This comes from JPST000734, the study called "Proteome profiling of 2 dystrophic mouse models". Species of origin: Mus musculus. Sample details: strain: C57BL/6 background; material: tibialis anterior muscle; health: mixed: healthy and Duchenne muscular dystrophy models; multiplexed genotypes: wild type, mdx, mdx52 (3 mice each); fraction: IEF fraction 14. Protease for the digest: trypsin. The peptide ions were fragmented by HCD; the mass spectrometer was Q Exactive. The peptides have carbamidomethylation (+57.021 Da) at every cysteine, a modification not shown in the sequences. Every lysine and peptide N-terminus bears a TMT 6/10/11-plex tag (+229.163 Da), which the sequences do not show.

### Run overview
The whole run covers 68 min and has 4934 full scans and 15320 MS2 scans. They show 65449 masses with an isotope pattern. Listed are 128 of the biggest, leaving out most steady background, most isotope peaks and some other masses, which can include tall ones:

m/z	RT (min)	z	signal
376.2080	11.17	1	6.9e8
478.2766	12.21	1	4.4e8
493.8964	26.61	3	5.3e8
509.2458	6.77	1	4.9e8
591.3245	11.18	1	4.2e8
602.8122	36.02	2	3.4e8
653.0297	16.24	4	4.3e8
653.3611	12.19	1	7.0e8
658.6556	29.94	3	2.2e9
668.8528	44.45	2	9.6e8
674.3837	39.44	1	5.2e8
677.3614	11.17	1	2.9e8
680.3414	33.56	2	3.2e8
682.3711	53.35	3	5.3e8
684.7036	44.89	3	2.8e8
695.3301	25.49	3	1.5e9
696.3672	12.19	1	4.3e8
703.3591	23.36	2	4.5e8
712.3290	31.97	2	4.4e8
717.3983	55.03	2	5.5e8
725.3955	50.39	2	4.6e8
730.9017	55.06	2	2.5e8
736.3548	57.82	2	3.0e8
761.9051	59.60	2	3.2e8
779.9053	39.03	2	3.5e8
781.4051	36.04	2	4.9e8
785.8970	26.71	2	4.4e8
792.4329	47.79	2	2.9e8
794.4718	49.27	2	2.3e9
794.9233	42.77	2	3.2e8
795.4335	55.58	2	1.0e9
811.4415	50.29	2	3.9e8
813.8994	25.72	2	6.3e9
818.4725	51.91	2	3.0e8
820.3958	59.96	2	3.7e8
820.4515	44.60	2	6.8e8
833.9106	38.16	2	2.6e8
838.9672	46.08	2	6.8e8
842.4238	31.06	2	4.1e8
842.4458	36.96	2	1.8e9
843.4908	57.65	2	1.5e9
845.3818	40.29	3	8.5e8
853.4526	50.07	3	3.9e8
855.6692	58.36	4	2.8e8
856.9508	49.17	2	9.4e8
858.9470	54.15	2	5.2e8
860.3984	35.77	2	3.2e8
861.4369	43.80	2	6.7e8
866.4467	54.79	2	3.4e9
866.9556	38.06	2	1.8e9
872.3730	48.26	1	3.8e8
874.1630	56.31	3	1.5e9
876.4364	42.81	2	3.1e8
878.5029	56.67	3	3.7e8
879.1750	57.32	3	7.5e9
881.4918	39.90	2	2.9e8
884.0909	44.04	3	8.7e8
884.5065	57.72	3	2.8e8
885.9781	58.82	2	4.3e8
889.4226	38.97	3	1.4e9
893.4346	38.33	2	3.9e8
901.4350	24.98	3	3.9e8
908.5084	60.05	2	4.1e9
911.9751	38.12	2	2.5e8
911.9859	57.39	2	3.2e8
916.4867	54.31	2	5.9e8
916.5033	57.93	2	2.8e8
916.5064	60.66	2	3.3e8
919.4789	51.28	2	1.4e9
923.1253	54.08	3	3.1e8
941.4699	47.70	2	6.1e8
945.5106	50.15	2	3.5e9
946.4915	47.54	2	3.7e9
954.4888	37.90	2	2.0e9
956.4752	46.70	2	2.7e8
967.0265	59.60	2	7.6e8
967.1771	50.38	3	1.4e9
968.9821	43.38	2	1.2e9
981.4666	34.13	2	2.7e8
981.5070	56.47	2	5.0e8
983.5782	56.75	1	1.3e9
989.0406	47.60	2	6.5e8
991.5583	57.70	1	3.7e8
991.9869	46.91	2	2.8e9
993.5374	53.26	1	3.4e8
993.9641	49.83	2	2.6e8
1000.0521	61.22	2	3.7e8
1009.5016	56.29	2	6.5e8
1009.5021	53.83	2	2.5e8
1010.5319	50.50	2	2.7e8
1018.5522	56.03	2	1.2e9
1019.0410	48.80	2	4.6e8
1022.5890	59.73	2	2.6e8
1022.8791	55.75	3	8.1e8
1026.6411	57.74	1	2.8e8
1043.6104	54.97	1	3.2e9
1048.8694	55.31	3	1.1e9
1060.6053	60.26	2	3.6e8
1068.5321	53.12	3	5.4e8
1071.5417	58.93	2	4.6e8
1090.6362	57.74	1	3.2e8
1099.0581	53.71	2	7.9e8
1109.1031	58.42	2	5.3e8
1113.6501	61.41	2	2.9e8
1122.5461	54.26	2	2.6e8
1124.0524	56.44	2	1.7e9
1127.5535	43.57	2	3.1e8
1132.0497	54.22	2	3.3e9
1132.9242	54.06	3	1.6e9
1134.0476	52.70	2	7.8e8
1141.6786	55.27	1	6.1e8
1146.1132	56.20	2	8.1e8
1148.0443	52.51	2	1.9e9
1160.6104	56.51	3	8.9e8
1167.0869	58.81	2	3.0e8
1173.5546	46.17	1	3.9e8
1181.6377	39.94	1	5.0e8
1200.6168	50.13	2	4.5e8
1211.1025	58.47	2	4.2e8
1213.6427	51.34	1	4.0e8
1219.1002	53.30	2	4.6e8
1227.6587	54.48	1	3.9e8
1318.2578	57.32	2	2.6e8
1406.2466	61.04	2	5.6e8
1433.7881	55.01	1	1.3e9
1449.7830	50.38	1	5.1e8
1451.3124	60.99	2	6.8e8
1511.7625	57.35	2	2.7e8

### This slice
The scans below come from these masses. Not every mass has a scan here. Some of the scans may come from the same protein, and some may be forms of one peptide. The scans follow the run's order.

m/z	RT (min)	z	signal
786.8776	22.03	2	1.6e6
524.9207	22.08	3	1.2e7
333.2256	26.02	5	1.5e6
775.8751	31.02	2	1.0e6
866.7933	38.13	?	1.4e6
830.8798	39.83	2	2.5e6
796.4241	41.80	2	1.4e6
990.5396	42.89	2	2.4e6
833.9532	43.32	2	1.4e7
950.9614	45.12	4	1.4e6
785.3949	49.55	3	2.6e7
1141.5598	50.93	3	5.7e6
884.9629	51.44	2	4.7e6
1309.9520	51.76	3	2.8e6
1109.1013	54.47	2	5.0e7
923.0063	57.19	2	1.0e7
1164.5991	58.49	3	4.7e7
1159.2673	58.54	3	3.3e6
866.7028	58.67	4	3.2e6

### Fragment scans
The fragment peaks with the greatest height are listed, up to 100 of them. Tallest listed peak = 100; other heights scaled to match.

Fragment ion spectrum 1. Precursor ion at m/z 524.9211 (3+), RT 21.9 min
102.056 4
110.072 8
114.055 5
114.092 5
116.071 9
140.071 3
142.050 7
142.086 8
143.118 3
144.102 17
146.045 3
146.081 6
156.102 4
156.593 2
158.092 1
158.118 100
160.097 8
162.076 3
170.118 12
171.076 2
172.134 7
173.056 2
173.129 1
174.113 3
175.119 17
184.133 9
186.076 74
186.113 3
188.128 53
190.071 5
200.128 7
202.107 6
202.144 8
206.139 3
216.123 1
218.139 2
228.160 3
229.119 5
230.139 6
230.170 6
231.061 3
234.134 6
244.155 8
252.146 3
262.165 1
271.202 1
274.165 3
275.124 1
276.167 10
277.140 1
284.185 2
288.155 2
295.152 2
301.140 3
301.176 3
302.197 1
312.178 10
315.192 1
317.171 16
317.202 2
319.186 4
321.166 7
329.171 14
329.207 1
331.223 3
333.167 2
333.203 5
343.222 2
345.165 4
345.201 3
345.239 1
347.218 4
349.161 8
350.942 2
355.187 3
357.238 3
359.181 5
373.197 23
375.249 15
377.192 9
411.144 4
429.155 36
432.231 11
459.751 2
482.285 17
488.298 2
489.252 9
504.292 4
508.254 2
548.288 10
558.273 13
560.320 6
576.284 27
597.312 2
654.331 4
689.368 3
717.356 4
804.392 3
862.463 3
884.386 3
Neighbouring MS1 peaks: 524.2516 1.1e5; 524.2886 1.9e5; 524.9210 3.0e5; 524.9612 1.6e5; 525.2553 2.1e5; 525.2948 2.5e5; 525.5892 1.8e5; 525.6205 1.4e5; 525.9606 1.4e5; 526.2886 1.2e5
Ions assigned: 175.119 -> y1 +R, 312.178 -> y2 +H, 156.593 -> y2^2+, 482.285 -> y4 +GI, 597.312 -> y5 +D, 654.331 -> y6 +G, 884.386 -> y8 +DD, 317.202 -> b1 +S, 432.231 -> b2 +D, 489.252 -> b3 +G, 576.284 -> b4 +S, 689.368 -> b5 +L, 804.392 -> b6 +D, 158.092 -> y1-17, 295.152 -> y2-17, 558.273 -> b4-18, 548.288 -> a4, 110.072 -> Imm-H, 230.170 -> cleaved tag
Ranked matches:
#1 SDGSLDDGDGIHR: 0.99
Source protein: Serine incorporator 1 (Serinc1, Q9QZI8)

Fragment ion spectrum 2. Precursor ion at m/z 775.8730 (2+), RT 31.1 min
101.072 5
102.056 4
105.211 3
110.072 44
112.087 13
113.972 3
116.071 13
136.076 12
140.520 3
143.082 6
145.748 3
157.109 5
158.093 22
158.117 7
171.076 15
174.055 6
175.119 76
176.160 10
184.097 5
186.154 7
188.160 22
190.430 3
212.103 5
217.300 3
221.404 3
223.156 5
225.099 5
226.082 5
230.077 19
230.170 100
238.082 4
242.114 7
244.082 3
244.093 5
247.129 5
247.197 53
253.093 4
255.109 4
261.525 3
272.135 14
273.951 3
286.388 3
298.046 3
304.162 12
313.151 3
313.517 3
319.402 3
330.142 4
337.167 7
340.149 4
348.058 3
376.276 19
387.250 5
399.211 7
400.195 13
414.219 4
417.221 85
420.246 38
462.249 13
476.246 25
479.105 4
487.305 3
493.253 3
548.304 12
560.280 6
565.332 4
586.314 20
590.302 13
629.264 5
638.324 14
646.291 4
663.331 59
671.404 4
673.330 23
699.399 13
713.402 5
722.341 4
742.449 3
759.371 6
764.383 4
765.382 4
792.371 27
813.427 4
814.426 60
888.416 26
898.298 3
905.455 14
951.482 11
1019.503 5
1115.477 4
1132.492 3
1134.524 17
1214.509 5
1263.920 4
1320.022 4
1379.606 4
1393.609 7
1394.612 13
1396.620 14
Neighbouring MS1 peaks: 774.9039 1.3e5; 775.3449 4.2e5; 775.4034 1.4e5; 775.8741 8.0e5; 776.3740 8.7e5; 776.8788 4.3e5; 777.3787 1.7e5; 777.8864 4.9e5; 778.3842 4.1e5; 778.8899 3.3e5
Ions assigned: 175.119 -> y1 +R, 417.221 -> y3 +QN, 646.291 -> y5 +ND, 759.371 -> y6 +L, 888.416 -> y7 +E, 420.246 -> b1 +W(kyn), 548.304 -> b2 +Q, 663.331 -> b3 +D, 792.371 -> b4 +E, 905.455 -> b5 +L, 1019.503 -> b6 +N, 1134.524 -> b7 +D, 157.109 -> y1-18, 158.093 -> y1-17, 272.135 -> y2-17, 399.211 -> y3-18, 400.195 -> y3-17, 629.264 -> y5-17, 764.383 -> a4, 101.072 -> Imm-Q, 102.056 -> Imm-E, 112.087 -> Imm-R-17, 230.170 -> cleaved tag
Ranked matches:
#1 W(kyn)QDELNDQNR: 0.90
Source protein: Cytosolic endo-beta-N-acetylglucosaminidase (Engase, Q8BX80)

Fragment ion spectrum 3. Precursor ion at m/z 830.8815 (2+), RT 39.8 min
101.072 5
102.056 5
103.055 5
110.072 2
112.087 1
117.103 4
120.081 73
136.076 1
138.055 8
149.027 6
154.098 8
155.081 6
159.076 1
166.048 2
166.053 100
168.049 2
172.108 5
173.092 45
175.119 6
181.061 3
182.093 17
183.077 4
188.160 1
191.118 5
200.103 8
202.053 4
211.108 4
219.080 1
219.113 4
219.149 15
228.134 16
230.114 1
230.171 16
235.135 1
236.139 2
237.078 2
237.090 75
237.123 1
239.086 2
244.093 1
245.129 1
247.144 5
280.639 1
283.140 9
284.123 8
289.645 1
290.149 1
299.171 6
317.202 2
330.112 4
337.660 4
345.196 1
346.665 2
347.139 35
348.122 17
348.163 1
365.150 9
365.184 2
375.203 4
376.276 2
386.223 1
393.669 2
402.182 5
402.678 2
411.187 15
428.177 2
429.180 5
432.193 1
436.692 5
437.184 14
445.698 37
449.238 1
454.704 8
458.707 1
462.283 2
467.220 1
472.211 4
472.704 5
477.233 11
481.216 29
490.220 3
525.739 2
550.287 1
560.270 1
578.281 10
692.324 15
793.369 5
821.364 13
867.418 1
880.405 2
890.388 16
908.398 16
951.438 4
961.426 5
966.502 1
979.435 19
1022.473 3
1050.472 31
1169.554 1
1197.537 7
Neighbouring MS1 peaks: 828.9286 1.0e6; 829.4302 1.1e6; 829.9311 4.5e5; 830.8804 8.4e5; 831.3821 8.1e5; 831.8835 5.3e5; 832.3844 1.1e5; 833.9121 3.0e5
Ions assigned: 166.053 -> y1 +M(ox), 237.090 -> y2 +A, 365.150 -> y3 +Q, 317.202 -> b1 +S, 477.233 -> b2 +C, 578.281 -> b3 +T, 692.324 -> b4 +N, 821.364 -> b5 +E, 908.398 -> b6 +S, 979.435 -> b7 +A, 1050.472 -> b8 +A, 1197.537 -> b9 +F, 173.092 -> y2-64, 219.080 -> y2-18, 347.139 -> y3-18, 348.122 -> y3-17, 560.270 -> b3-18, 890.388 -> b6-18, 961.426 -> b7-18, 449.238 -> a2, 550.287 -> a3, 793.369 -> a5, 880.405 -> a6, 951.438 -> a7, 1022.473 -> a8, 1169.554 -> a9, 159.076 -> internal-SA, 172.108 -> internal-QA-28, 191.118 -> internal-AF-28, 200.103 -> internal-QA, 219.113 -> internal-AF, 219.149 -> internal-FV-28, 228.134 -> internal-VQ, 230.114 -> internal-SAA, 244.093 -> internal-NE, 247.144 -> internal-FV, 290.149 -> internal-AAF, 299.171 -> internal-VQA, 375.203 -> internal-FVQ, 101.072 -> Imm-Q, 102.056 -> Imm-E, 120.081 -> Imm-F, 230.171 -> cleaved tag
Ranked matches:
#1 SCTNESAAFVQAM(ox): 0.99
Source protein: Carnitine O-palmitoyltransferase 1, muscle isoform (Cpt1b, Q924X2)

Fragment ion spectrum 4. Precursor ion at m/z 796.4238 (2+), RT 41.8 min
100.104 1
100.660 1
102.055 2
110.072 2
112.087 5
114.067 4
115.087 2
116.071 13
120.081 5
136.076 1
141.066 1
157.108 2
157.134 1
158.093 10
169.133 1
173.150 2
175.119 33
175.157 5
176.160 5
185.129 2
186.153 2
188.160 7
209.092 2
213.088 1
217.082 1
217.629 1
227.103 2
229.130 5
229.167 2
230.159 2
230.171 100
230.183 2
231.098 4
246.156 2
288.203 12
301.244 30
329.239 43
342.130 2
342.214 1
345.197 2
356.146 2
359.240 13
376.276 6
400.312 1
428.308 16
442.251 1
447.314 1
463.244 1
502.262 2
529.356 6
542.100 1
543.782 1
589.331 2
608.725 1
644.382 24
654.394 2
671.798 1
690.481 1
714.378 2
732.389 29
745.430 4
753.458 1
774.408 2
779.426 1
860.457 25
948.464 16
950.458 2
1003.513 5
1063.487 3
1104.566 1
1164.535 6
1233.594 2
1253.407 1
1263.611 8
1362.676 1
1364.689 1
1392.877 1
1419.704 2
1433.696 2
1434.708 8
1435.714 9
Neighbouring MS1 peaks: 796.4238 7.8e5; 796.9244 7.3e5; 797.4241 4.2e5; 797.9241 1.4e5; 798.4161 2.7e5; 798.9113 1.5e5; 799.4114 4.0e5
Ions assigned: 175.119 -> y1 +R, 246.156 -> y2 +A, 359.240 -> y3 +L, 589.331 -> y5 +TE, 732.389 -> y6 +E(me), 948.464 -> y8 +TD, 1063.487 -> y9 +D, 1164.535 -> y10 +T, 1263.611 -> y11 +V, 329.239 -> b1 +V, 428.308 -> b2 +V, 529.356 -> b3 +T, 644.382 -> b4 +D, 745.430 -> b5 +T, 860.457 -> b6 +D, 1003.513 -> b7 +E(me), 1104.566 -> b8 +T, 157.108 -> y1-18, 158.093 -> y1-17, 229.130 -> y2-17, 342.214 -> y3-17, 714.378 -> y6-18, 301.244 -> a1, 400.312 -> a2, 157.134 -> internal-LA-28, 185.129 -> internal-LA, 213.088 -> internal-TE-18, 217.082 -> internal-TD, 231.098 -> internal-TE, 102.055 -> Imm-E, 112.087 -> Imm-R-17, 230.171 -> cleaved tag
Ranked matches:
#1 VVTDTDE(me)TELAR: 0.90
Source protein: Eukaryotic translation initiation factor 2 subunit 1 (Eif2s1, Q6ZWX6)

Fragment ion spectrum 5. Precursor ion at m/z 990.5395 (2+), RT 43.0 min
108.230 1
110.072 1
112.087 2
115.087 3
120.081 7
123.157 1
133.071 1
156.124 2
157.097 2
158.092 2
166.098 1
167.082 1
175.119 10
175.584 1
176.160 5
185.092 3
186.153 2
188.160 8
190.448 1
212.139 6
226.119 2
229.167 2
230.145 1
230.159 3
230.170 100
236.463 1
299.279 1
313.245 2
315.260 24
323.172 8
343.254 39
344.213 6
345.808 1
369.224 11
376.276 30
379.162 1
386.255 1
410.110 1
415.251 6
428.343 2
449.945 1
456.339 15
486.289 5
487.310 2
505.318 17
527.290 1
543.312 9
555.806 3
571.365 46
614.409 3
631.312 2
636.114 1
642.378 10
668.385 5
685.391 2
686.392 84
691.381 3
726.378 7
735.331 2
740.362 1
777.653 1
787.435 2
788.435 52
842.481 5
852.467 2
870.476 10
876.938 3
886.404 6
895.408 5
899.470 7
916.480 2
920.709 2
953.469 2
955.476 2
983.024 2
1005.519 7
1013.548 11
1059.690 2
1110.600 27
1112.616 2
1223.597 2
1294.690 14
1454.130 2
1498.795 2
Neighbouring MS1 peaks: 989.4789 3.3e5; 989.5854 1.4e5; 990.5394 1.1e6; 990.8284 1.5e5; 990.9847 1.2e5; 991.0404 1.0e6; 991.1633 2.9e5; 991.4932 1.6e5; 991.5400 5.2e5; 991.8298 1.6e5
Ions assigned: 376.276 -> y1 +K, 505.318 -> y2 +E, 691.381 -> y4 +GE, 788.435 -> y5 +P, 1013.548 -> y7 +PQ, 1110.600 -> y8 +P, 555.806 -> y8^2+, 1294.690 -> y10 +PS, 343.254 -> b1 +I, 456.339 -> b2 +L, 571.365 -> b3 +D, 686.392 -> b4 +D, 870.476 -> b6 +PS, 487.310 -> y2-18, 899.470 -> y6-17, 668.385 -> b4-18, 852.467 -> b6-18, 315.260 -> a1, 428.343 -> a2, 842.481 -> a6, 157.097 -> internal-PS-28, 167.082 -> internal-PS-18, 185.092 -> internal-PS, 226.119 -> internal-PQ, 323.172 -> internal-PPQ, 230.170 -> cleaved tag
Ranked matches:
#1 ILDDPSPPQPGEEK: 0.99
Source protein: Carnitine O-palmitoyltransferase 1, muscle isoform (Cpt1b, Q924X2)

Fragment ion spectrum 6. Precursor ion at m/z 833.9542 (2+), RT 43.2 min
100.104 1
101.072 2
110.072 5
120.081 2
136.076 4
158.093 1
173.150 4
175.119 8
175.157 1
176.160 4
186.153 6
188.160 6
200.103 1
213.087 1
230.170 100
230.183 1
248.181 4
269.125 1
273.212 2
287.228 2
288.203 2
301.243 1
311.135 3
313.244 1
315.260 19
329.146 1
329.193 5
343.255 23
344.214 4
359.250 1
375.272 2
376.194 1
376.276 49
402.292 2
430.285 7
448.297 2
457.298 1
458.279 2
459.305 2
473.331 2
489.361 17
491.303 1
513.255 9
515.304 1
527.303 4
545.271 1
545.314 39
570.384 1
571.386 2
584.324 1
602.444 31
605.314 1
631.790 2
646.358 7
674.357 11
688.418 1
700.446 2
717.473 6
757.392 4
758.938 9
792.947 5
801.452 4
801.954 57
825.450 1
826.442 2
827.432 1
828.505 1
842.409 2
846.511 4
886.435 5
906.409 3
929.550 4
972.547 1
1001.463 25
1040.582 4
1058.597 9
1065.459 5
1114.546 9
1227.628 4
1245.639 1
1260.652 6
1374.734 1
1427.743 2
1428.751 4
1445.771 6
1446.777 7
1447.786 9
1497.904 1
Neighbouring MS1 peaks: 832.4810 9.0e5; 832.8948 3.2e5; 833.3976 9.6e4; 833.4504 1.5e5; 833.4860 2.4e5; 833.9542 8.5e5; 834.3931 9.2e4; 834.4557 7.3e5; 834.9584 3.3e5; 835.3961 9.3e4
Ions assigned: 376.276 -> y1 +K, 489.361 -> y2 +I, 602.444 -> y3 +I, 717.473 -> y4 +D, 846.511 -> y5 +E, 343.255 -> b1 +I, 430.285 -> b2 +S, 545.314 -> b3 +D, 674.357 -> b4 +E, 1065.459 -> b7 +M(ox)ED, 359.250 -> y1-17, 700.446 -> y4-17, 828.505 -> y5-18, 929.550 -> y6-64, 1058.597 -> y7-64, 1260.652 -> y9-64, 527.303 -> b3-18, 757.392 -> b5-64, 886.435 -> b6-64, 1001.463 -> b7-64, 1114.546 -> b8-64, 1227.628 -> b9-64, 315.260 -> a1, 402.292 -> a2, 646.358 -> a4, 801.954 -> precursor-64^2+, 230.170 -> cleaved tag
Ranked matches:
#1 ISDEM(ox)EDIIK: 0.99
Source protein: Gamma-glutamylcyclotransferase (Ggct, Q9D7X8)

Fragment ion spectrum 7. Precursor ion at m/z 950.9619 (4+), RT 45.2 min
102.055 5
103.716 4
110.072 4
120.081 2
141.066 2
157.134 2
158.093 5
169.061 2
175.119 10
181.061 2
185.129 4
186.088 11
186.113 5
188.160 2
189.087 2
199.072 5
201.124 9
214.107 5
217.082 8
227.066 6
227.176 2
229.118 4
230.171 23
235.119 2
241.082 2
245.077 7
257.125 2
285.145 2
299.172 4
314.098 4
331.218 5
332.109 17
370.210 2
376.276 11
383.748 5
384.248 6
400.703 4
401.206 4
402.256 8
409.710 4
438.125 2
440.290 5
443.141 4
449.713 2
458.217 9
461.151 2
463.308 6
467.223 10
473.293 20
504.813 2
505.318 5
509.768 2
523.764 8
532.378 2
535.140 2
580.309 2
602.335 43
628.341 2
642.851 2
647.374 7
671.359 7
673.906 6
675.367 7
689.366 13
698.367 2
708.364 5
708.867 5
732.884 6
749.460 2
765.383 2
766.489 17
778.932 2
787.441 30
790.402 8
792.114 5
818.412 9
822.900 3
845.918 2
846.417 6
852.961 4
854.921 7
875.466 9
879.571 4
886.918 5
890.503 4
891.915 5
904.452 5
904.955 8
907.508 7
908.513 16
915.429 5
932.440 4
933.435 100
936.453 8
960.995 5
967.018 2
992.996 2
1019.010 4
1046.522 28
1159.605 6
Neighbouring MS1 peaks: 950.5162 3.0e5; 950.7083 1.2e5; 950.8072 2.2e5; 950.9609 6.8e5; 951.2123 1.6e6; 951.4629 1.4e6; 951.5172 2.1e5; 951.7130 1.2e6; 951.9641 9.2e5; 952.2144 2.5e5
Ions assigned: 175.119 -> y1 +R, 532.378 -> y2 +K, 766.489 -> y4 +PH, 383.748 -> y4^2+, 879.571 -> y5 +I, 440.290 -> y5^2+, 504.813 -> y6^2+ +E, 642.851 -> y8^2+ +M(ox)E, 886.918 -> y12^2+, 936.453 -> y13^2+ +V, 992.996 -> y14^2+ +L, 331.218 -> b1 +T, 402.256 -> b2 +A, 473.293 -> b3 +A, 602.335 -> b4 +E, 689.366 -> b5 +S, 818.412 -> b6 +E, 933.435 -> b7 +D, 1046.522 -> b8 +I, 1159.605 -> b9 +L, 158.093 -> y1-17, 749.460 -> y4-17, 698.367 -> y9-18^2+, 854.921 -> y12-64^2+, 904.452 -> y13-64^2+, 960.995 -> y14-64^2+, 384.248 -> b2-18, 671.359 -> b5-18, 915.429 -> b7-18, 157.134 -> internal-LA-28, 185.129 -> internal-LA, 186.088 -> internal-AN, 189.087 -> internal-ES-28, 199.072 -> internal-ES-18, 201.124 -> internal-DI-28, 217.082 -> internal-ES, 227.066 -> internal-ED-18, 227.176 -> internal-IL, 229.118 -> internal-DI, 235.119 -> internal-PH, 245.077 -> internal-ED, 257.125 -> internal-ANA, 299.172 -> internal-LAN, 314.098 -> internal-SED-18, 332.109 -> internal-SED, 370.210 -> internal-LANA, 461.151 -> internal-ESED, 102.055 -> Imm-E, 110.072 -> Imm-H, 230.171 -> cleaved tag, 904.955 -> y13-64^2+ iso1
Ranked matches:
#1 TAAESEDILANANGDDLVEDDEM(ox)EEIPHKR: 0.99
Source protein: HEAT repeat-containing protein 3 (Heatr3, Q8BQM4)

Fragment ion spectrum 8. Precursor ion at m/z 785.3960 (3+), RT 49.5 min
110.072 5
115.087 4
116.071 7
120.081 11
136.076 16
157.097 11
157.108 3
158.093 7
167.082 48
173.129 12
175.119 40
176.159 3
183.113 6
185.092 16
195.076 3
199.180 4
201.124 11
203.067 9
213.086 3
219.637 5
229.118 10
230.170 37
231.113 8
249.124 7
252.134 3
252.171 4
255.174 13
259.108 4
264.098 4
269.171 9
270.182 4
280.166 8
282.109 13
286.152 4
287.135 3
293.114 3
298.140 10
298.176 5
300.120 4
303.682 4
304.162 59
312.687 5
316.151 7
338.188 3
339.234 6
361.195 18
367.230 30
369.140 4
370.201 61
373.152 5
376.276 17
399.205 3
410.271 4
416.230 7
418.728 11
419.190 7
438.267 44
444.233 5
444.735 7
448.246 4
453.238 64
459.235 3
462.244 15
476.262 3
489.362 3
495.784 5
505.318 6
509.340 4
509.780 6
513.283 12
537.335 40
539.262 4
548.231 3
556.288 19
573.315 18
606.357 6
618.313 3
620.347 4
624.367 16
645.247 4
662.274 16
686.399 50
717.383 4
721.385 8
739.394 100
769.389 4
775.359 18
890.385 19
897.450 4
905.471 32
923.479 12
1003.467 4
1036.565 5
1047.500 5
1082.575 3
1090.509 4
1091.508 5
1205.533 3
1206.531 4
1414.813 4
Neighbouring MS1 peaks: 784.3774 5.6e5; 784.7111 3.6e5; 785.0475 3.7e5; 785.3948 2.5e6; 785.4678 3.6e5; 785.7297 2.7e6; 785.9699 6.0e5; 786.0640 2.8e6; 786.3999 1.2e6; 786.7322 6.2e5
Ions assigned: 175.119 -> y1 +R, 304.162 -> y2 +E, 419.190 -> y3 +D, 548.231 -> y4 +E, 662.274 -> y5 +N, 775.359 -> y6 +L, 890.385 -> y7 +D, 1003.467 -> y8 +L, 1090.509 -> y9 +S, 1205.533 -> y10 +D, 367.230 -> b1 +H, 438.267 -> b2 +A, 219.637 -> b2^2+, 537.335 -> b3 +V, 269.171 -> b3^2+, 624.367 -> b4 +S, 312.687 -> b4^2+, 739.394 -> b5 +D, 370.201 -> b5^2+, 418.728 -> b6^2+ +P, 923.479 -> b7 +S, 462.244 -> b7^2+, 1036.565 -> b8 +I, 157.108 -> y1-18, 158.093 -> y1-17, 286.152 -> y2-18, 287.135 -> y2-17, 645.247 -> y5-17, 606.357 -> b4-18, 303.682 -> b4-18^2+, 721.385 -> b5-18, 361.195 -> b5-18^2+, 905.471 -> b7-18, 453.238 -> b7-18^2+, 509.780 -> b8-18^2+, 339.234 -> a1, 410.271 -> a2, 509.340 -> a3, 157.097 -> internal-PS-28, 167.082 -> internal-PS-18, 173.129 -> internal-SI-28, 183.113 -> internal-SI-18, 185.092 -> internal-PS, 201.124 -> internal-SI, 203.067 -> internal-SD, 213.086 -> internal-DP, 229.118 -> internal-LD, 280.166 -> internal-PSI-18, 282.109 -> internal-SDP-18, 298.140 -> internal-LDS-18, 298.176 -> internal-PSI, 300.120 -> internal-SDP, 316.151 -> internal-LDS, 110.072 -> Imm-H, 230.170 -> cleaved tag, 1091.508 -> y9 iso1, 1206.531 -> y10 iso1
Ranked matches:
#1 HAVSDPSILDSLDLNEDER: 0.99
Source protein: Eukaryotic translation initiation factor 2 subunit 1 (Eif2s1, Q6ZWX6)

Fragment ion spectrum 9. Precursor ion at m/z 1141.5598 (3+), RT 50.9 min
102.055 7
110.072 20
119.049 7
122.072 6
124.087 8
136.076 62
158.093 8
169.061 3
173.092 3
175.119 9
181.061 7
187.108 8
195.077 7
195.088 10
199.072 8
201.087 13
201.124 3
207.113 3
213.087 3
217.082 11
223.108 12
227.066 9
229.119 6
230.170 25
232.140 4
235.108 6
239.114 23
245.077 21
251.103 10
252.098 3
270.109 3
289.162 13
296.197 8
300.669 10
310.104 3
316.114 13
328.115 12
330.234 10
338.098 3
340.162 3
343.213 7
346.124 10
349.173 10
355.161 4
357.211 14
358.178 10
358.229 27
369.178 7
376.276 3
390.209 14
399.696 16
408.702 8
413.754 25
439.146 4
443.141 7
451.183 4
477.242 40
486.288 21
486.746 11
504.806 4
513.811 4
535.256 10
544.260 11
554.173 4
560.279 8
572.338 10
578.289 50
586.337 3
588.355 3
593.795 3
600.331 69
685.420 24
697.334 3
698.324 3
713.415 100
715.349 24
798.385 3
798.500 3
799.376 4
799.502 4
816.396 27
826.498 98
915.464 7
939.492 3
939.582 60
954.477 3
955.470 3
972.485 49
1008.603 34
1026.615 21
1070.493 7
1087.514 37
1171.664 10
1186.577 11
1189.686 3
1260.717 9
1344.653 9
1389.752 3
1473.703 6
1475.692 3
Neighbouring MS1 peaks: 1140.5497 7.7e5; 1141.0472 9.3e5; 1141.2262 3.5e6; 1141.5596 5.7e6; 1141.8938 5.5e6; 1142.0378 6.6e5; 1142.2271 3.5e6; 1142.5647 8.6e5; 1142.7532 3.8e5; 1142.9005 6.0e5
Ions assigned: 175.119 -> y1 +R, 232.140 -> y2 +G, 289.162 -> y3 +G, 390.209 -> y4 +T, 477.242 -> y5 +S, 578.289 -> y6 +T, 715.349 -> y7 +H, 358.178 -> y7^2+, 816.396 -> y8 +T, 408.702 -> y8^2+, 915.464 -> y9 +V, 972.485 -> y10 +G, 486.746 -> y10^2+, 1087.514 -> y11 +N(deam), 544.260 -> y11^2+, 1186.577 -> y12 +V, 593.795 -> y12^2+, 1344.653 -> y14 +GT, 1473.703 -> y15 +E, 358.229 -> b1 +Q, 486.288 -> b2 +Q, 600.331 -> b3 +N, 713.415 -> b4 +L, 826.498 -> b5 +I, 939.582 -> b6 +L, 1026.615 -> b7 +S, 1189.686 -> b8 +Y, 1260.717 -> b9 +A, 1389.752 -> b10 +E, 158.093 -> y1-17, 560.279 -> y6-18, 697.334 -> y7-18, 698.324 -> y7-17, 349.173 -> y7-18^2+, 798.385 -> y8-18, 799.376 -> y8-17, 399.696 -> y8-18^2+, 954.477 -> y10-18, 1070.493 -> y11-17, 535.256 -> y11-18^2+, 1008.603 -> b7-18, 1171.664 -> b8-18, 330.234 -> a1, 572.338 -> a3, 685.420 -> a4, 798.500 -> a5, 173.092 -> internal-AE-28, 199.072 -> internal-TD-18, 201.087 -> internal-AE, 201.124 -> internal-LS, 207.113 -> internal-YA-28, 217.082 -> internal-TD, 223.108 -> internal-SY-28, 227.066 -> internal-ED-18, 229.119 -> internal-VE, 235.108 -> internal-YA, 239.114 -> internal-TH, 245.077 -> internal-ED, 251.103 -> internal-SY, 316.114 -> internal-AED, 328.115 -> internal-DET-18, 340.162 -> internal-THT, 346.124 -> internal-DET, 451.183 -> internal-SYAE, 102.055 -> Imm-E, 110.072 -> Imm-H, 136.076 -> Imm-Y, 230.170 -> cleaved tag, 799.502 -> a5 iso1
Ranked matches:
#1 QQNLILSYAEDETDVEGTVN(deam)GVTHTSTGGR at M+1: 0.90
Source protein: DnaJ homolog subfamily A member 3, mitochondrial (Dnaja3, Q99M87)

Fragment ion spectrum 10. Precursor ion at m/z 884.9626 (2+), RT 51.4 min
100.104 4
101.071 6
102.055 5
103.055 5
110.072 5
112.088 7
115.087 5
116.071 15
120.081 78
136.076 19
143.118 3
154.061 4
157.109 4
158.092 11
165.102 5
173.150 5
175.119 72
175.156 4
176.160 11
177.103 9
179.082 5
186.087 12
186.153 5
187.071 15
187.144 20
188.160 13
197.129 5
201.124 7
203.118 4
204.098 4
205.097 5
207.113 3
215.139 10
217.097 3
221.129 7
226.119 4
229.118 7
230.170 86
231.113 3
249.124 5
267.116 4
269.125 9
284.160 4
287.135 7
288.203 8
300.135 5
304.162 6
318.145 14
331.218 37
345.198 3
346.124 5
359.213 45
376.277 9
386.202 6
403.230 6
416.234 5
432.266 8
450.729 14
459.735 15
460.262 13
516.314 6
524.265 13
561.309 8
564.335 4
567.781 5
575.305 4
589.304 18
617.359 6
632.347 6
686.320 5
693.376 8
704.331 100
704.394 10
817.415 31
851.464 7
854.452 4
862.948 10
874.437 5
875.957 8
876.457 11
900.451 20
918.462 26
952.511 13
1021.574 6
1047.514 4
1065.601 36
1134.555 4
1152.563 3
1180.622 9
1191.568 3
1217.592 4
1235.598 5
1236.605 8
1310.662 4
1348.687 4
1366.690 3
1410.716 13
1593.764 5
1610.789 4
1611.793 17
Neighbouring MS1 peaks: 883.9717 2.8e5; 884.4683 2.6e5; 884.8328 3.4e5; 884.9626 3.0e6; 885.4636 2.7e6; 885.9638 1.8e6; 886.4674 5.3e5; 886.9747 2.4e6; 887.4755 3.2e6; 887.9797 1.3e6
Ions assigned: 175.119 -> y1 +R, 304.162 -> y2 +E, 403.230 -> y3 +V, 516.314 -> y4 +L, 617.359 -> y5 +T, 704.394 -> y6 +S, 851.464 -> y7 +F, 952.511 -> y8 +T, 1065.601 -> y9 +I, 1180.622 -> y10 +D, 1410.716 -> y12 +TE, 359.213 -> b1 +E, 460.262 -> b2 +T, 589.304 -> b3 +E, 704.331 -> b4 +D, 817.415 -> b5 +I, 918.462 -> b6 +T, 1152.563 -> b8 +FS, 1366.690 -> b10 +TL, 157.109 -> y1-18, 158.092 -> y1-17, 287.135 -> y2-17, 386.202 -> y3-17, 686.320 -> b4-18, 900.451 -> b6-18, 1047.514 -> b7-18, 1134.555 -> b8-18, 1235.598 -> b9-18, 1348.687 -> b10-18, 331.218 -> a1, 432.266 -> a2, 561.309 -> a3, 875.957 -> precursor-18^2+, 876.457 -> precursor-17^2+, 187.144 -> internal-IT-28, 197.129 -> internal-IT-18, 201.124 -> internal-DI-28, 215.139 -> internal-IT, 221.129 -> internal-TF-28, 229.118 -> internal-DI, 231.113 -> internal-TF-18, 249.124 -> internal-TF, 346.124 -> internal-TED, 102.055 -> Imm-E, 112.088 -> Imm-R-17, 120.081 -> Imm-F, 230.170 -> cleaved tag, 1236.605 -> b9-18 iso1
Ranked matches:
#1 ETEDITFSTLVER: 0.99
Source protein: Glutamine--fructose-6-phosphate aminotransferase [isomerizing] 2 (Gfpt2, Q9Z2Z9)

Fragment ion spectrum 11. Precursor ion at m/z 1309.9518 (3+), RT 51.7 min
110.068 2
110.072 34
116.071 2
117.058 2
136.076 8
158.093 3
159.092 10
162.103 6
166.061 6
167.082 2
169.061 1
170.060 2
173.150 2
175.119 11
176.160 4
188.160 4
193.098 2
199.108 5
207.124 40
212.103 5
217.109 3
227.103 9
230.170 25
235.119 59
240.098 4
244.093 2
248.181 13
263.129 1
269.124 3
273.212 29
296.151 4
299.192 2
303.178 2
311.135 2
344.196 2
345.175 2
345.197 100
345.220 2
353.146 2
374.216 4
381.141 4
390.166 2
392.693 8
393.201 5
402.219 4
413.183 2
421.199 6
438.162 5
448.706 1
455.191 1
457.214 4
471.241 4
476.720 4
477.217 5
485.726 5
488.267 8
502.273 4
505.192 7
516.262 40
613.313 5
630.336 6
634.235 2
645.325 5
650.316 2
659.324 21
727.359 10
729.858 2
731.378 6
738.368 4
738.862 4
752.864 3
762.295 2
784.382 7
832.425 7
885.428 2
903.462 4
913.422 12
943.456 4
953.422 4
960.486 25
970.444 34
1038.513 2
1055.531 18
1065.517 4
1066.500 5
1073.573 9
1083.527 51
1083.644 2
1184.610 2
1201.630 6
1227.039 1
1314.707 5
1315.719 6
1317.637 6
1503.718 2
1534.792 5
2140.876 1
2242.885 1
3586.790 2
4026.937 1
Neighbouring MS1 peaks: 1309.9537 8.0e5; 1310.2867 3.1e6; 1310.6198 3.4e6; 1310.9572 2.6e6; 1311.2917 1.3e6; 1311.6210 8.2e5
Ions assigned: 175.119 -> y1 +R, 303.178 -> y2 +Q, 374.216 -> y3 +A, 502.273 -> y4 +Q, 630.336 -> y5 +Q, 731.378 -> y6 +T, 832.425 -> y7 +T, 903.462 -> y8 +A, 960.486 -> y9 +G, 1073.573 -> y10 +I, 1201.630 -> y11 +Q, 1314.707 -> y12 +L, 1534.792 -> y14 +GY, 345.197 -> b1 +N(deam), 402.219 -> b2 +G, 516.262 -> b3 +N, 613.313 -> b4 +P, 727.359 -> b5 +N, 784.382 -> b6 +G, 913.422 -> b7 +E, 970.444 -> b8 +G, 1083.527 -> b9 +L, 1317.637 -> b11 +PH, 659.324 -> b11^2+, 1503.718 -> b12 +W, 158.093 -> y1-17, 943.456 -> y9-17, 1184.610 -> y11-17, 953.422 -> b8-17, 1065.517 -> b9-18, 1066.500 -> b9-17, 650.316 -> b11-18^2+, 488.267 -> a3, 885.428 -> a7, 1055.531 -> a9, 199.108 -> internal-PE-28, 207.124 -> internal-PH-28, 212.103 -> internal-NP, 227.103 -> internal-PE, 235.119 -> internal-PH, 244.093 -> internal-GEG, 269.124 -> internal-GNP, 390.166 -> internal-PEY, 413.183 -> internal-WPE, 421.199 -> internal-PHW, 455.191 -> internal-PNGEG, 505.192 -> internal-PEYD, 634.235 -> internal-PEYDE, 762.295 -> internal-PEYDEQ, 110.072 -> Imm-H, 136.076 -> Imm-Y, 159.092 -> Imm-W, 230.170 -> cleaved tag, 1315.719 -> y12 iso1
Ranked matches:
#1 N(deam)GNPNGEGLPHWPEYDEQEGYLQIGATTQQAQR: 0.99
Source protein: Carboxylesterase 1C (Ces1c, P23953)

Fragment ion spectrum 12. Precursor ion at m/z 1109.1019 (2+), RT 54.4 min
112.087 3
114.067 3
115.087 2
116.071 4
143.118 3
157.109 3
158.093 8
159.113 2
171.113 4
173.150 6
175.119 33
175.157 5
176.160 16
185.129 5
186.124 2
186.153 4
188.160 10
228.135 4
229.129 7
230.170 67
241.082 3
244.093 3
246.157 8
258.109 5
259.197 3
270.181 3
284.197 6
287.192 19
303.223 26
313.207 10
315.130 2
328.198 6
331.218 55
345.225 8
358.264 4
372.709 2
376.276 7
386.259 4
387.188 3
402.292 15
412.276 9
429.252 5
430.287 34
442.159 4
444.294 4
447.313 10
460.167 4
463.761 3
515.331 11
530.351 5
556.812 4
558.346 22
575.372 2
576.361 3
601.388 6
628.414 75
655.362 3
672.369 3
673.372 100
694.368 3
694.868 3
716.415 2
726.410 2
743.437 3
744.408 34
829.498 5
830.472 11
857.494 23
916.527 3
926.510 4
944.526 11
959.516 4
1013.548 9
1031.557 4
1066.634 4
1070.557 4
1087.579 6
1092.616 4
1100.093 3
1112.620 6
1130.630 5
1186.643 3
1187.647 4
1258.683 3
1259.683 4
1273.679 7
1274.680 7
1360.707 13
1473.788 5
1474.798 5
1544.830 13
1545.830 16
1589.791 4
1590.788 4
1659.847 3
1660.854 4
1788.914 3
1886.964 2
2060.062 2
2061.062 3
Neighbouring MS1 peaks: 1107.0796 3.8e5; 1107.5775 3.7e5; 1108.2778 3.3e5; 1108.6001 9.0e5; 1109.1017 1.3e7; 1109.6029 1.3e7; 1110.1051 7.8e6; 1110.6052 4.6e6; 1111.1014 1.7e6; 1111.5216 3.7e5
Ions assigned: 175.119 -> y1 +R, 246.157 -> y2 +A, 345.225 -> y3 +V, 444.294 -> y4 +V, 515.331 -> y5 +A, 628.414 -> y6 +I, 743.437 -> y7 +D, 830.472 -> y8 +S, 959.516 -> y9 +E, 1087.579 -> y10 +Q, 1186.643 -> y11 +V, 1273.679 -> y12 +S, 1360.707 -> y13 +S, 1473.788 -> y14 +L, 1544.830 -> y15 +A, 1659.847 -> y16 +D, 331.218 -> b1 +T, 430.287 -> b2 +V, 558.346 -> b3 +Q, 673.372 -> b4 +D, 744.408 -> b5 +A, 857.494 -> b6 +L, 944.526 -> b7 +S, 1031.557 -> b8 +S, 1130.630 -> b9 +V, 1258.683 -> b10 +Q, 1589.791 -> b13 +ESD, 157.109 -> y1-18, 158.093 -> y1-17, 229.129 -> y2-17, 328.198 -> y3-17, 1070.557 -> y10-17, 412.276 -> b2-18, 655.362 -> b4-18, 926.510 -> b7-18, 1013.548 -> b8-18, 1112.620 -> b9-18, 303.223 -> a1, 402.292 -> a2, 530.351 -> a3, 716.415 -> a5, 829.498 -> a6, 916.527 -> a7, 1100.093 -> precursor-18^2+, 143.118 -> internal-AV-28, 171.113 -> internal-AV, 185.129 -> internal-AL, 228.135 -> internal-VQ, 244.093 -> internal-QD, 258.109 -> internal-QE, 270.181 -> internal-AVV, 284.197 -> internal-IAV, 315.130 -> internal-QDA, 387.188 -> internal-DALS, 460.167 -> internal-QESD, 112.087 -> Imm-R-17, 230.170 -> cleaved tag, 1187.647 -> y11 iso1, 1259.683 -> b10 iso1, 1274.680 -> y12 iso1, 1474.798 -> y14 iso1, 1545.830 -> y15 iso1, 1590.788 -> b13 iso1, 1660.854 -> y16 iso1
Ranked matches:
#1 TVQDALSSVQESDIAVVAR: 0.99
Source protein: Apolipoprotein C-III (Apoc3, P33622)

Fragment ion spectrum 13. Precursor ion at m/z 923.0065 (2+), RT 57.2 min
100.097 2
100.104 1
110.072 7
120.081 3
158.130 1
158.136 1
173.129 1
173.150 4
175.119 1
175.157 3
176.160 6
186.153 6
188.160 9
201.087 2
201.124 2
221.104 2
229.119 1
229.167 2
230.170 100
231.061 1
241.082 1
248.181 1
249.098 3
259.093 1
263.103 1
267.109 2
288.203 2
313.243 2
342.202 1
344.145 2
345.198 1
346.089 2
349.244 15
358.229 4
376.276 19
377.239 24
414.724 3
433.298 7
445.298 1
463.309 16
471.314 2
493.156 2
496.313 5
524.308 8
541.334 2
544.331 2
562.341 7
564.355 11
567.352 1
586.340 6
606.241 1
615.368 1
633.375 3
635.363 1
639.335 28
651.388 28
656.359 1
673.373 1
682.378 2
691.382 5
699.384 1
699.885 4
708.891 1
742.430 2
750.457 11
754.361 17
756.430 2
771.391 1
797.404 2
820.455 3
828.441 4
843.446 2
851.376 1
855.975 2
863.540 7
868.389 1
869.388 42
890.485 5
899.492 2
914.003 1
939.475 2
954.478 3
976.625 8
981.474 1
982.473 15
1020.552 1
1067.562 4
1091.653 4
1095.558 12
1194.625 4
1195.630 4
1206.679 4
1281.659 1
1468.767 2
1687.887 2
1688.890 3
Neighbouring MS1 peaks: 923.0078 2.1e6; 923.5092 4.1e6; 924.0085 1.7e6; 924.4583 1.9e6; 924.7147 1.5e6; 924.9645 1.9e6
Ions assigned: 376.276 -> y1 +K, 463.309 -> y2 +S, 564.355 -> y3 +T, 651.388 -> y4 +S, 750.457 -> y5 +V, 863.540 -> y6 +L, 976.625 -> y7 +L, 1091.653 -> y8 +D, 1206.679 -> y9 +D, 1468.767 -> y11 +FD, 377.239 -> b1 +F, 524.308 -> b2 +F, 639.335 -> b3 +D, 754.361 -> b4 +D, 869.388 -> b5 +D, 982.473 -> b6 +L, 1095.558 -> b7 +L, 1194.625 -> b8 +V, 1281.659 -> b9 +S, 445.298 -> y2-18, 633.375 -> y4-18, 851.376 -> b5-18, 349.244 -> a1, 496.313 -> a2, 954.478 -> a6, 1067.562 -> a7, 914.003 -> precursor-18^2+, 201.124 -> internal-DL-28, 229.119 -> internal-DL, 231.061 -> internal-DD, 263.103 -> internal-FD, 342.202 -> internal-DLL, 344.145 -> internal-DDL, 346.089 -> internal-DDD, 493.156 -> internal-FDDD, 120.081 -> Imm-F, 230.170 -> cleaved tag, 1195.630 -> b8 iso1
Ranked matches:
#1 FFDDDLLVSTSK: 0.99
Source protein: Retinal rod rhodopsin-sensitive cGMP 3',5'-cyclic phosphodiesterase subunit delta (Pde6d, O55057)

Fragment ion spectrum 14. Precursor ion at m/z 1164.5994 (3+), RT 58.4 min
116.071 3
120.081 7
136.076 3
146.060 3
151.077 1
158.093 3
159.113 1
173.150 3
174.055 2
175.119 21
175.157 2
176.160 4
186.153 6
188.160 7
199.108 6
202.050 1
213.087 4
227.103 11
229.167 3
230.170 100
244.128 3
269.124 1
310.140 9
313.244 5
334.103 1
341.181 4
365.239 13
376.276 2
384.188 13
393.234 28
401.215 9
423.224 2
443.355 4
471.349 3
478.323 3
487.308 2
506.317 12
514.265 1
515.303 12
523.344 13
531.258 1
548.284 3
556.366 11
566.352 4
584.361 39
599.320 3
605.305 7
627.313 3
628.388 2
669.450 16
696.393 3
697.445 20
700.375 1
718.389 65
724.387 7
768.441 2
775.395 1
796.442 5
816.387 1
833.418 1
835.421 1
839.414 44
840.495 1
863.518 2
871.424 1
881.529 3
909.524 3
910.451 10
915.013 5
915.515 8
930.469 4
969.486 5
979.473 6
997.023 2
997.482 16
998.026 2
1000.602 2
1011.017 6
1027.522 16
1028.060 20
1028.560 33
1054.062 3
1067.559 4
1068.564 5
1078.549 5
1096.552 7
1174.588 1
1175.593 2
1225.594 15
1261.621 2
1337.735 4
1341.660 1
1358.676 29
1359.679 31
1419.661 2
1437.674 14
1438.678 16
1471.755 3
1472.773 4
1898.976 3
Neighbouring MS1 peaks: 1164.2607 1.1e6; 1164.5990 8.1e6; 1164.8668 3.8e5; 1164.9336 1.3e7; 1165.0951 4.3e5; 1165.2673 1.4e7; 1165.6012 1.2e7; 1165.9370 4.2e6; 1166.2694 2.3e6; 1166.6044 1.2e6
Ions assigned: 175.119 -> y1 +R, 401.215 -> y3 +PE, 548.284 -> y4 +F, 605.305 -> y5 +G, 718.389 -> y6 +L, 833.418 -> y7 +D, 930.469 -> y8 +P, 1027.522 -> y9 +P, 514.265 -> y9^2+, 1174.588 -> y10 +F, 1261.621 -> y11 +S, 1358.676 -> y12 +P, 1471.755 -> y13 +I, 915.013 -> y14^2+ +K, 1028.060 -> y16^2+ +PE, 393.234 -> b1 +Y, 506.317 -> b2 +L, 724.387 -> b3 +W(diox), 839.414 -> b4 +D, 910.451 -> b5 +A, 997.482 -> b6 +S, 1096.552 -> b7 +V, 1225.594 -> b8 +E, 1437.674 -> b10 +PD, 1011.017 -> b13^2+ +PEK, 1067.559 -> b14^2+ +I, 158.093 -> y1-17, 384.188 -> y3-17, 531.258 -> y4-17, 700.375 -> y6-18, 816.387 -> y7-17, 1341.660 -> y12-17, 979.473 -> b6-18, 1078.549 -> b7-18, 1419.661 -> b10-18, 365.239 -> a1, 478.323 -> a2, 696.393 -> a3, 969.486 -> a6, 1068.564 -> a7, 199.108 -> internal-EP-28, 213.087 -> internal-PD, 227.103 -> internal-EP, 310.140 -> internal-PDP, 334.103 -> internal-W(diox)D, 423.224 -> internal-PPDL, 443.355 -> internal-KI-28, 471.349 -> internal-KI, 487.308 -> internal-EK, 566.352 -> internal-PEK-18, 584.361 -> internal-PEK, 627.313 -> internal-PPDLGF, 697.445 -> internal-PEKI, 796.442 -> internal-PDPEK, 881.529 -> internal-PEKIPS, 909.524 -> internal-PDPEKI, 120.081 -> Imm-F, 136.076 -> Imm-Y, 230.170 -> cleaved tag, 915.515 -> y14^2+ iso1, 1028.560 -> y16^2+ iso1, 1359.679 -> y12 iso1, 1438.678 -> b10 iso1
Ranked matches:
#1 YLW(diox)DASVEPDPEKIPSFPPDLGFPER: 0.90
Source protein: NADH dehydrogenase [ubiquinone] 1 beta subcomplex subunit 7 (Ndufb7, Q9CR61)

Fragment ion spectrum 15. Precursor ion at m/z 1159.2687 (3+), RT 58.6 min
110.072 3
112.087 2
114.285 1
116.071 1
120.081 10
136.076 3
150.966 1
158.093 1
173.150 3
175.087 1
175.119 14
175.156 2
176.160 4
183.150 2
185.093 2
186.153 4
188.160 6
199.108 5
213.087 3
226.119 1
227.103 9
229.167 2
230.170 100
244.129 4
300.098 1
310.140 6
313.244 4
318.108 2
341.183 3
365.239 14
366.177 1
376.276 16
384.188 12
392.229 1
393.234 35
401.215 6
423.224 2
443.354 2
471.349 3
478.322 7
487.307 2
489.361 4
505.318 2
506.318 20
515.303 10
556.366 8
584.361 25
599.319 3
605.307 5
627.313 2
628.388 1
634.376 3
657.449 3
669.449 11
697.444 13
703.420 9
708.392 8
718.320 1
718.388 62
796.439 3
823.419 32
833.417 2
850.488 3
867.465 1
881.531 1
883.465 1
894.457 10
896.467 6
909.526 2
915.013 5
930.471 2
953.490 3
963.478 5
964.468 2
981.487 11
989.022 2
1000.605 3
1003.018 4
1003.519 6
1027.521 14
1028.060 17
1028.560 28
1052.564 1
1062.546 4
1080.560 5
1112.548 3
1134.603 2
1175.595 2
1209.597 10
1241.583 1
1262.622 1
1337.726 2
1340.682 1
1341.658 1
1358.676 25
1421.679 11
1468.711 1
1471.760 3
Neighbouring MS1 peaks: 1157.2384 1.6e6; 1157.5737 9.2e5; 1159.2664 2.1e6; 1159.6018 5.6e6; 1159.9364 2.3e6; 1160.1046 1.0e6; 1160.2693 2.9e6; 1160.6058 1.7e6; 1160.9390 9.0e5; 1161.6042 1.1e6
Relative to scan 14, this peptide measures about 15.99 Da lighter. Recurring here: scan 14's y6, y7, y8, y9, y12, y13, y14^2+ and y16^2+. Shifted by that mass: scan 14's b3 to 708.392, b4 to 823.419, b5 to 894.457, b6 to 981.487, b7 to 1080.560.
Ions assigned: 175.119 -> y1 +R, 401.215 -> y3 +PE, 605.307 -> y5 +GF, 718.388 -> y6 +L, 833.417 -> y7 +D, 930.471 -> y8 +P, 1027.521 -> y9 +P, 1358.676 -> y12 +PSF, 1471.760 -> y13 +I, 915.013 -> y14^2+ +K, 1028.060 -> y16^2+ +PE, 393.234 -> b1 +Y, 506.318 -> b2 +L, 708.392 -> b3 +W(ox), 823.419 -> b4 +D, 894.457 -> b5 +A, 981.487 -> b6 +S, 1080.560 -> b7 +V, 1209.597 -> b8 +E, 1421.679 -> b10 +PD, 1003.018 -> b13^2+ +PEK, 158.093 -> y1-17, 384.188 -> y3-17, 1341.658 -> y12-17, 963.478 -> b6-18, 1062.546 -> b7-18, 365.239 -> a1, 478.322 -> a2, 953.490 -> a6, 1052.564 -> a7, 185.093 -> internal-PS, 199.108 -> internal-EP-28, 213.087 -> internal-PD, 227.103 -> internal-EP, 310.140 -> internal-PDP, 318.108 -> internal-W(ox)D, 423.224 -> internal-PPDL, 443.354 -> internal-KI-28, 471.349 -> internal-KI, 487.307 -> internal-EK, 584.361 -> internal-PEK, 627.313 -> internal-PPDLGF, 697.444 -> internal-PEKI, 796.439 -> internal-PDPEK, 881.531 -> internal-PEKIPS, 909.526 -> internal-PDPEKI, 112.087 -> Imm-R-17, 120.081 -> Imm-F, 136.076 -> Imm-Y, 230.170 -> cleaved tag, 1003.519 -> b13^2+ iso1, 1028.560 -> y16^2+ iso1
Ranked matches:
#1 YLW(ox)DASVEPDPEKIPSFPPDLGFPER: 0.90
Source protein: NADH dehydrogenase [ubiquinone] 1 beta subcomplex subunit 7 (Ndufb7, Q9CR61)

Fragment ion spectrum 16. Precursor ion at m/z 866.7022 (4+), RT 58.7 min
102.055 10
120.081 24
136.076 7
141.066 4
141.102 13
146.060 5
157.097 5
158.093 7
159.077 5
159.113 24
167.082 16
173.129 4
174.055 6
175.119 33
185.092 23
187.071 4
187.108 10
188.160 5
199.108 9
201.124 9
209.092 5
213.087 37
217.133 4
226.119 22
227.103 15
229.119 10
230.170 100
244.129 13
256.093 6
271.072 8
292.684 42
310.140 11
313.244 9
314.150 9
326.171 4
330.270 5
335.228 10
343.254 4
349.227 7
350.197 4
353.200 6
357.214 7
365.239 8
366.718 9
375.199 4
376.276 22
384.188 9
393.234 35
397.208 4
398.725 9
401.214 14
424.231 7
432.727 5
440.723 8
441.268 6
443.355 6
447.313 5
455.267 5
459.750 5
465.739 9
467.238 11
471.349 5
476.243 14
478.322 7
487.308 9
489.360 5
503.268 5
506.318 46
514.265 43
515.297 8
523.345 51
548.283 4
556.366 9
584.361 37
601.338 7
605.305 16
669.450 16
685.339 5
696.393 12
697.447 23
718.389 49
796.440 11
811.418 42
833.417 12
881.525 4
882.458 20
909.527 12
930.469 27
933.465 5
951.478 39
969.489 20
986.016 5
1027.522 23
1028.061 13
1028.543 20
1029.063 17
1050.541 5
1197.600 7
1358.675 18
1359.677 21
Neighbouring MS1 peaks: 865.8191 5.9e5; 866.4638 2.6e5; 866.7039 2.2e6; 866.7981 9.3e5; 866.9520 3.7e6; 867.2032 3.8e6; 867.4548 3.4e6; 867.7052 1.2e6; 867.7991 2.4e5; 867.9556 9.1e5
Compared with scan 15, the neutral mass is about 12.00 Da lighter. Shared peaks include scan 15's y3, y5, y6, y7, y8, y9, y12 and y16^2+. Moved by the same mass: scan 15's b3 to 696.393, b4 to 811.418, b5 to 882.458, b6 to 969.489, b8 to 1197.600.
Ions assigned: 175.119 -> y1 +R, 401.214 -> y3 +PE, 548.283 -> y4 +F, 605.305 -> y5 +G, 718.389 -> y6 +L, 833.417 -> y7 +D, 930.469 -> y8 +P, 465.739 -> y8^2+, 1027.522 -> y9 +P, 514.265 -> y9^2+, 1358.675 -> y12 +PSF, 1028.061 -> y16^2+, 393.234 -> b1 +Y, 506.318 -> b2 +L, 696.393 -> b3 +W(kyn), 811.418 -> b4 +D, 882.458 -> b5 +A, 969.489 -> b6 +S, 1197.600 -> b8 +VE, 158.093 -> y1-17, 384.188 -> y3-17, 951.478 -> b6-18, 1050.541 -> b7-18, 365.239 -> a1, 478.322 -> a2, 310.140 -> internal-PDP, 326.171 -> internal-VEP, 584.361 -> internal-PEK, 697.447 -> internal-PEKI, 796.440 -> internal-PDPEK, 881.525 -> internal-PEKIPS, 909.527 -> internal-PDPEKI, 102.055 -> Imm-E, 120.081 -> Imm-F, 136.076 -> Imm-Y, 230.170 -> cleaved tag, 1359.677 -> y12 iso1
Ranked matches:
#1 YLW(kyn)DASVEPDPEKIPSFPPDLGFPER: 0.90
Source protein: NADH dehydrogenase [ubiquinone] 1 beta subcomplex subunit 7 (Ndufb7, Q9CR61)

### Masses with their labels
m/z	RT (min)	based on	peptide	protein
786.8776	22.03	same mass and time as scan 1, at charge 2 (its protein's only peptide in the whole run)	SDGSLDDGDGIHR	Serinc1 (rests on one peptide)
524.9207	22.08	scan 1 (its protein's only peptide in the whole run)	SDGSLDDGDGIHR	Serinc1 (rests on one peptide)
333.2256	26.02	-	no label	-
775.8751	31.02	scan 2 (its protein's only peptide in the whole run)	W(kyn)QDELNDQNR	Engase (rests on one peptide)
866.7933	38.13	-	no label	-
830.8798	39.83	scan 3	SCTNESAAFVQAM(ox)	Cpt1b
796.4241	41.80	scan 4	VVTDTDE(me)TELAR	Eif2s1
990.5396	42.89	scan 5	ILDDPSPPQPGEEK	Cpt1b
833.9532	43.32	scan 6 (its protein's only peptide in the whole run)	ISDEM(ox)EDIIK	Ggct (rests on one peptide)
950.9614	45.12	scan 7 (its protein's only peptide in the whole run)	TAAESEDILANANGDDLVEDDEM(ox)EEIPHKR	Heatr3 (rests on one peptide)
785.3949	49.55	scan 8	HAVSDPSILDSLDLNEDER	Eif2s1
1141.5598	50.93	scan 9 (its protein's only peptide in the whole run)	QQNLILSYAEDETDVEGTVN(deam)GVTHTSTGGR at M+1	Dnaja3 (rests on one peptide)
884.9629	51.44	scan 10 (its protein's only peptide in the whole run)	ETEDITFSTLVER	Gfpt2 (rests on one peptide)
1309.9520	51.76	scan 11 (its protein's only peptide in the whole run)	N(deam)GNPNGEGLPHWPEYDEQEGYLQIGATTQQAQR	Ces1c (rests on one peptide)
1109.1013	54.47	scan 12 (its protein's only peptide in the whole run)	TVQDALSSVQESDIAVVAR	Apoc3 (rests on one peptide)
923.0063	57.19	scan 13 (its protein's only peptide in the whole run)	FFDDDLLVSTSK	Pde6d (rests on one peptide)
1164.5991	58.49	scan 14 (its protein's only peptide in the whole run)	YLW(diox)DASVEPDPEKIPSFPPDLGFPER	Ndufb7 (rests on one peptide)
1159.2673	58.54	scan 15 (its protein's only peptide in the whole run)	YLW(ox)DASVEPDPEKIPSFPPDLGFPER	Ndufb7 (rests on one peptide)
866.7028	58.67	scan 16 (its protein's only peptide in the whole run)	YLW(kyn)DASVEPDPEKIPSFPPDLGFPER	Ndufb7 (rests on one peptide)

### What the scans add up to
- Scans 3 and 5: 2 peptides of Carnitine O-palmitoyltransferase 1, muscle isoform (Cpt1b, Q924X2). These scans cover residues 367-380 and 607-619 of its 772 residues.
- Scans 4 and 8: 2 peptides of Eukaryotic translation initiation factor 2 subunit 1 (Eif2s1, Q6ZWX6). These scans cover residues 155-173 and 277-288 of its 315 residues.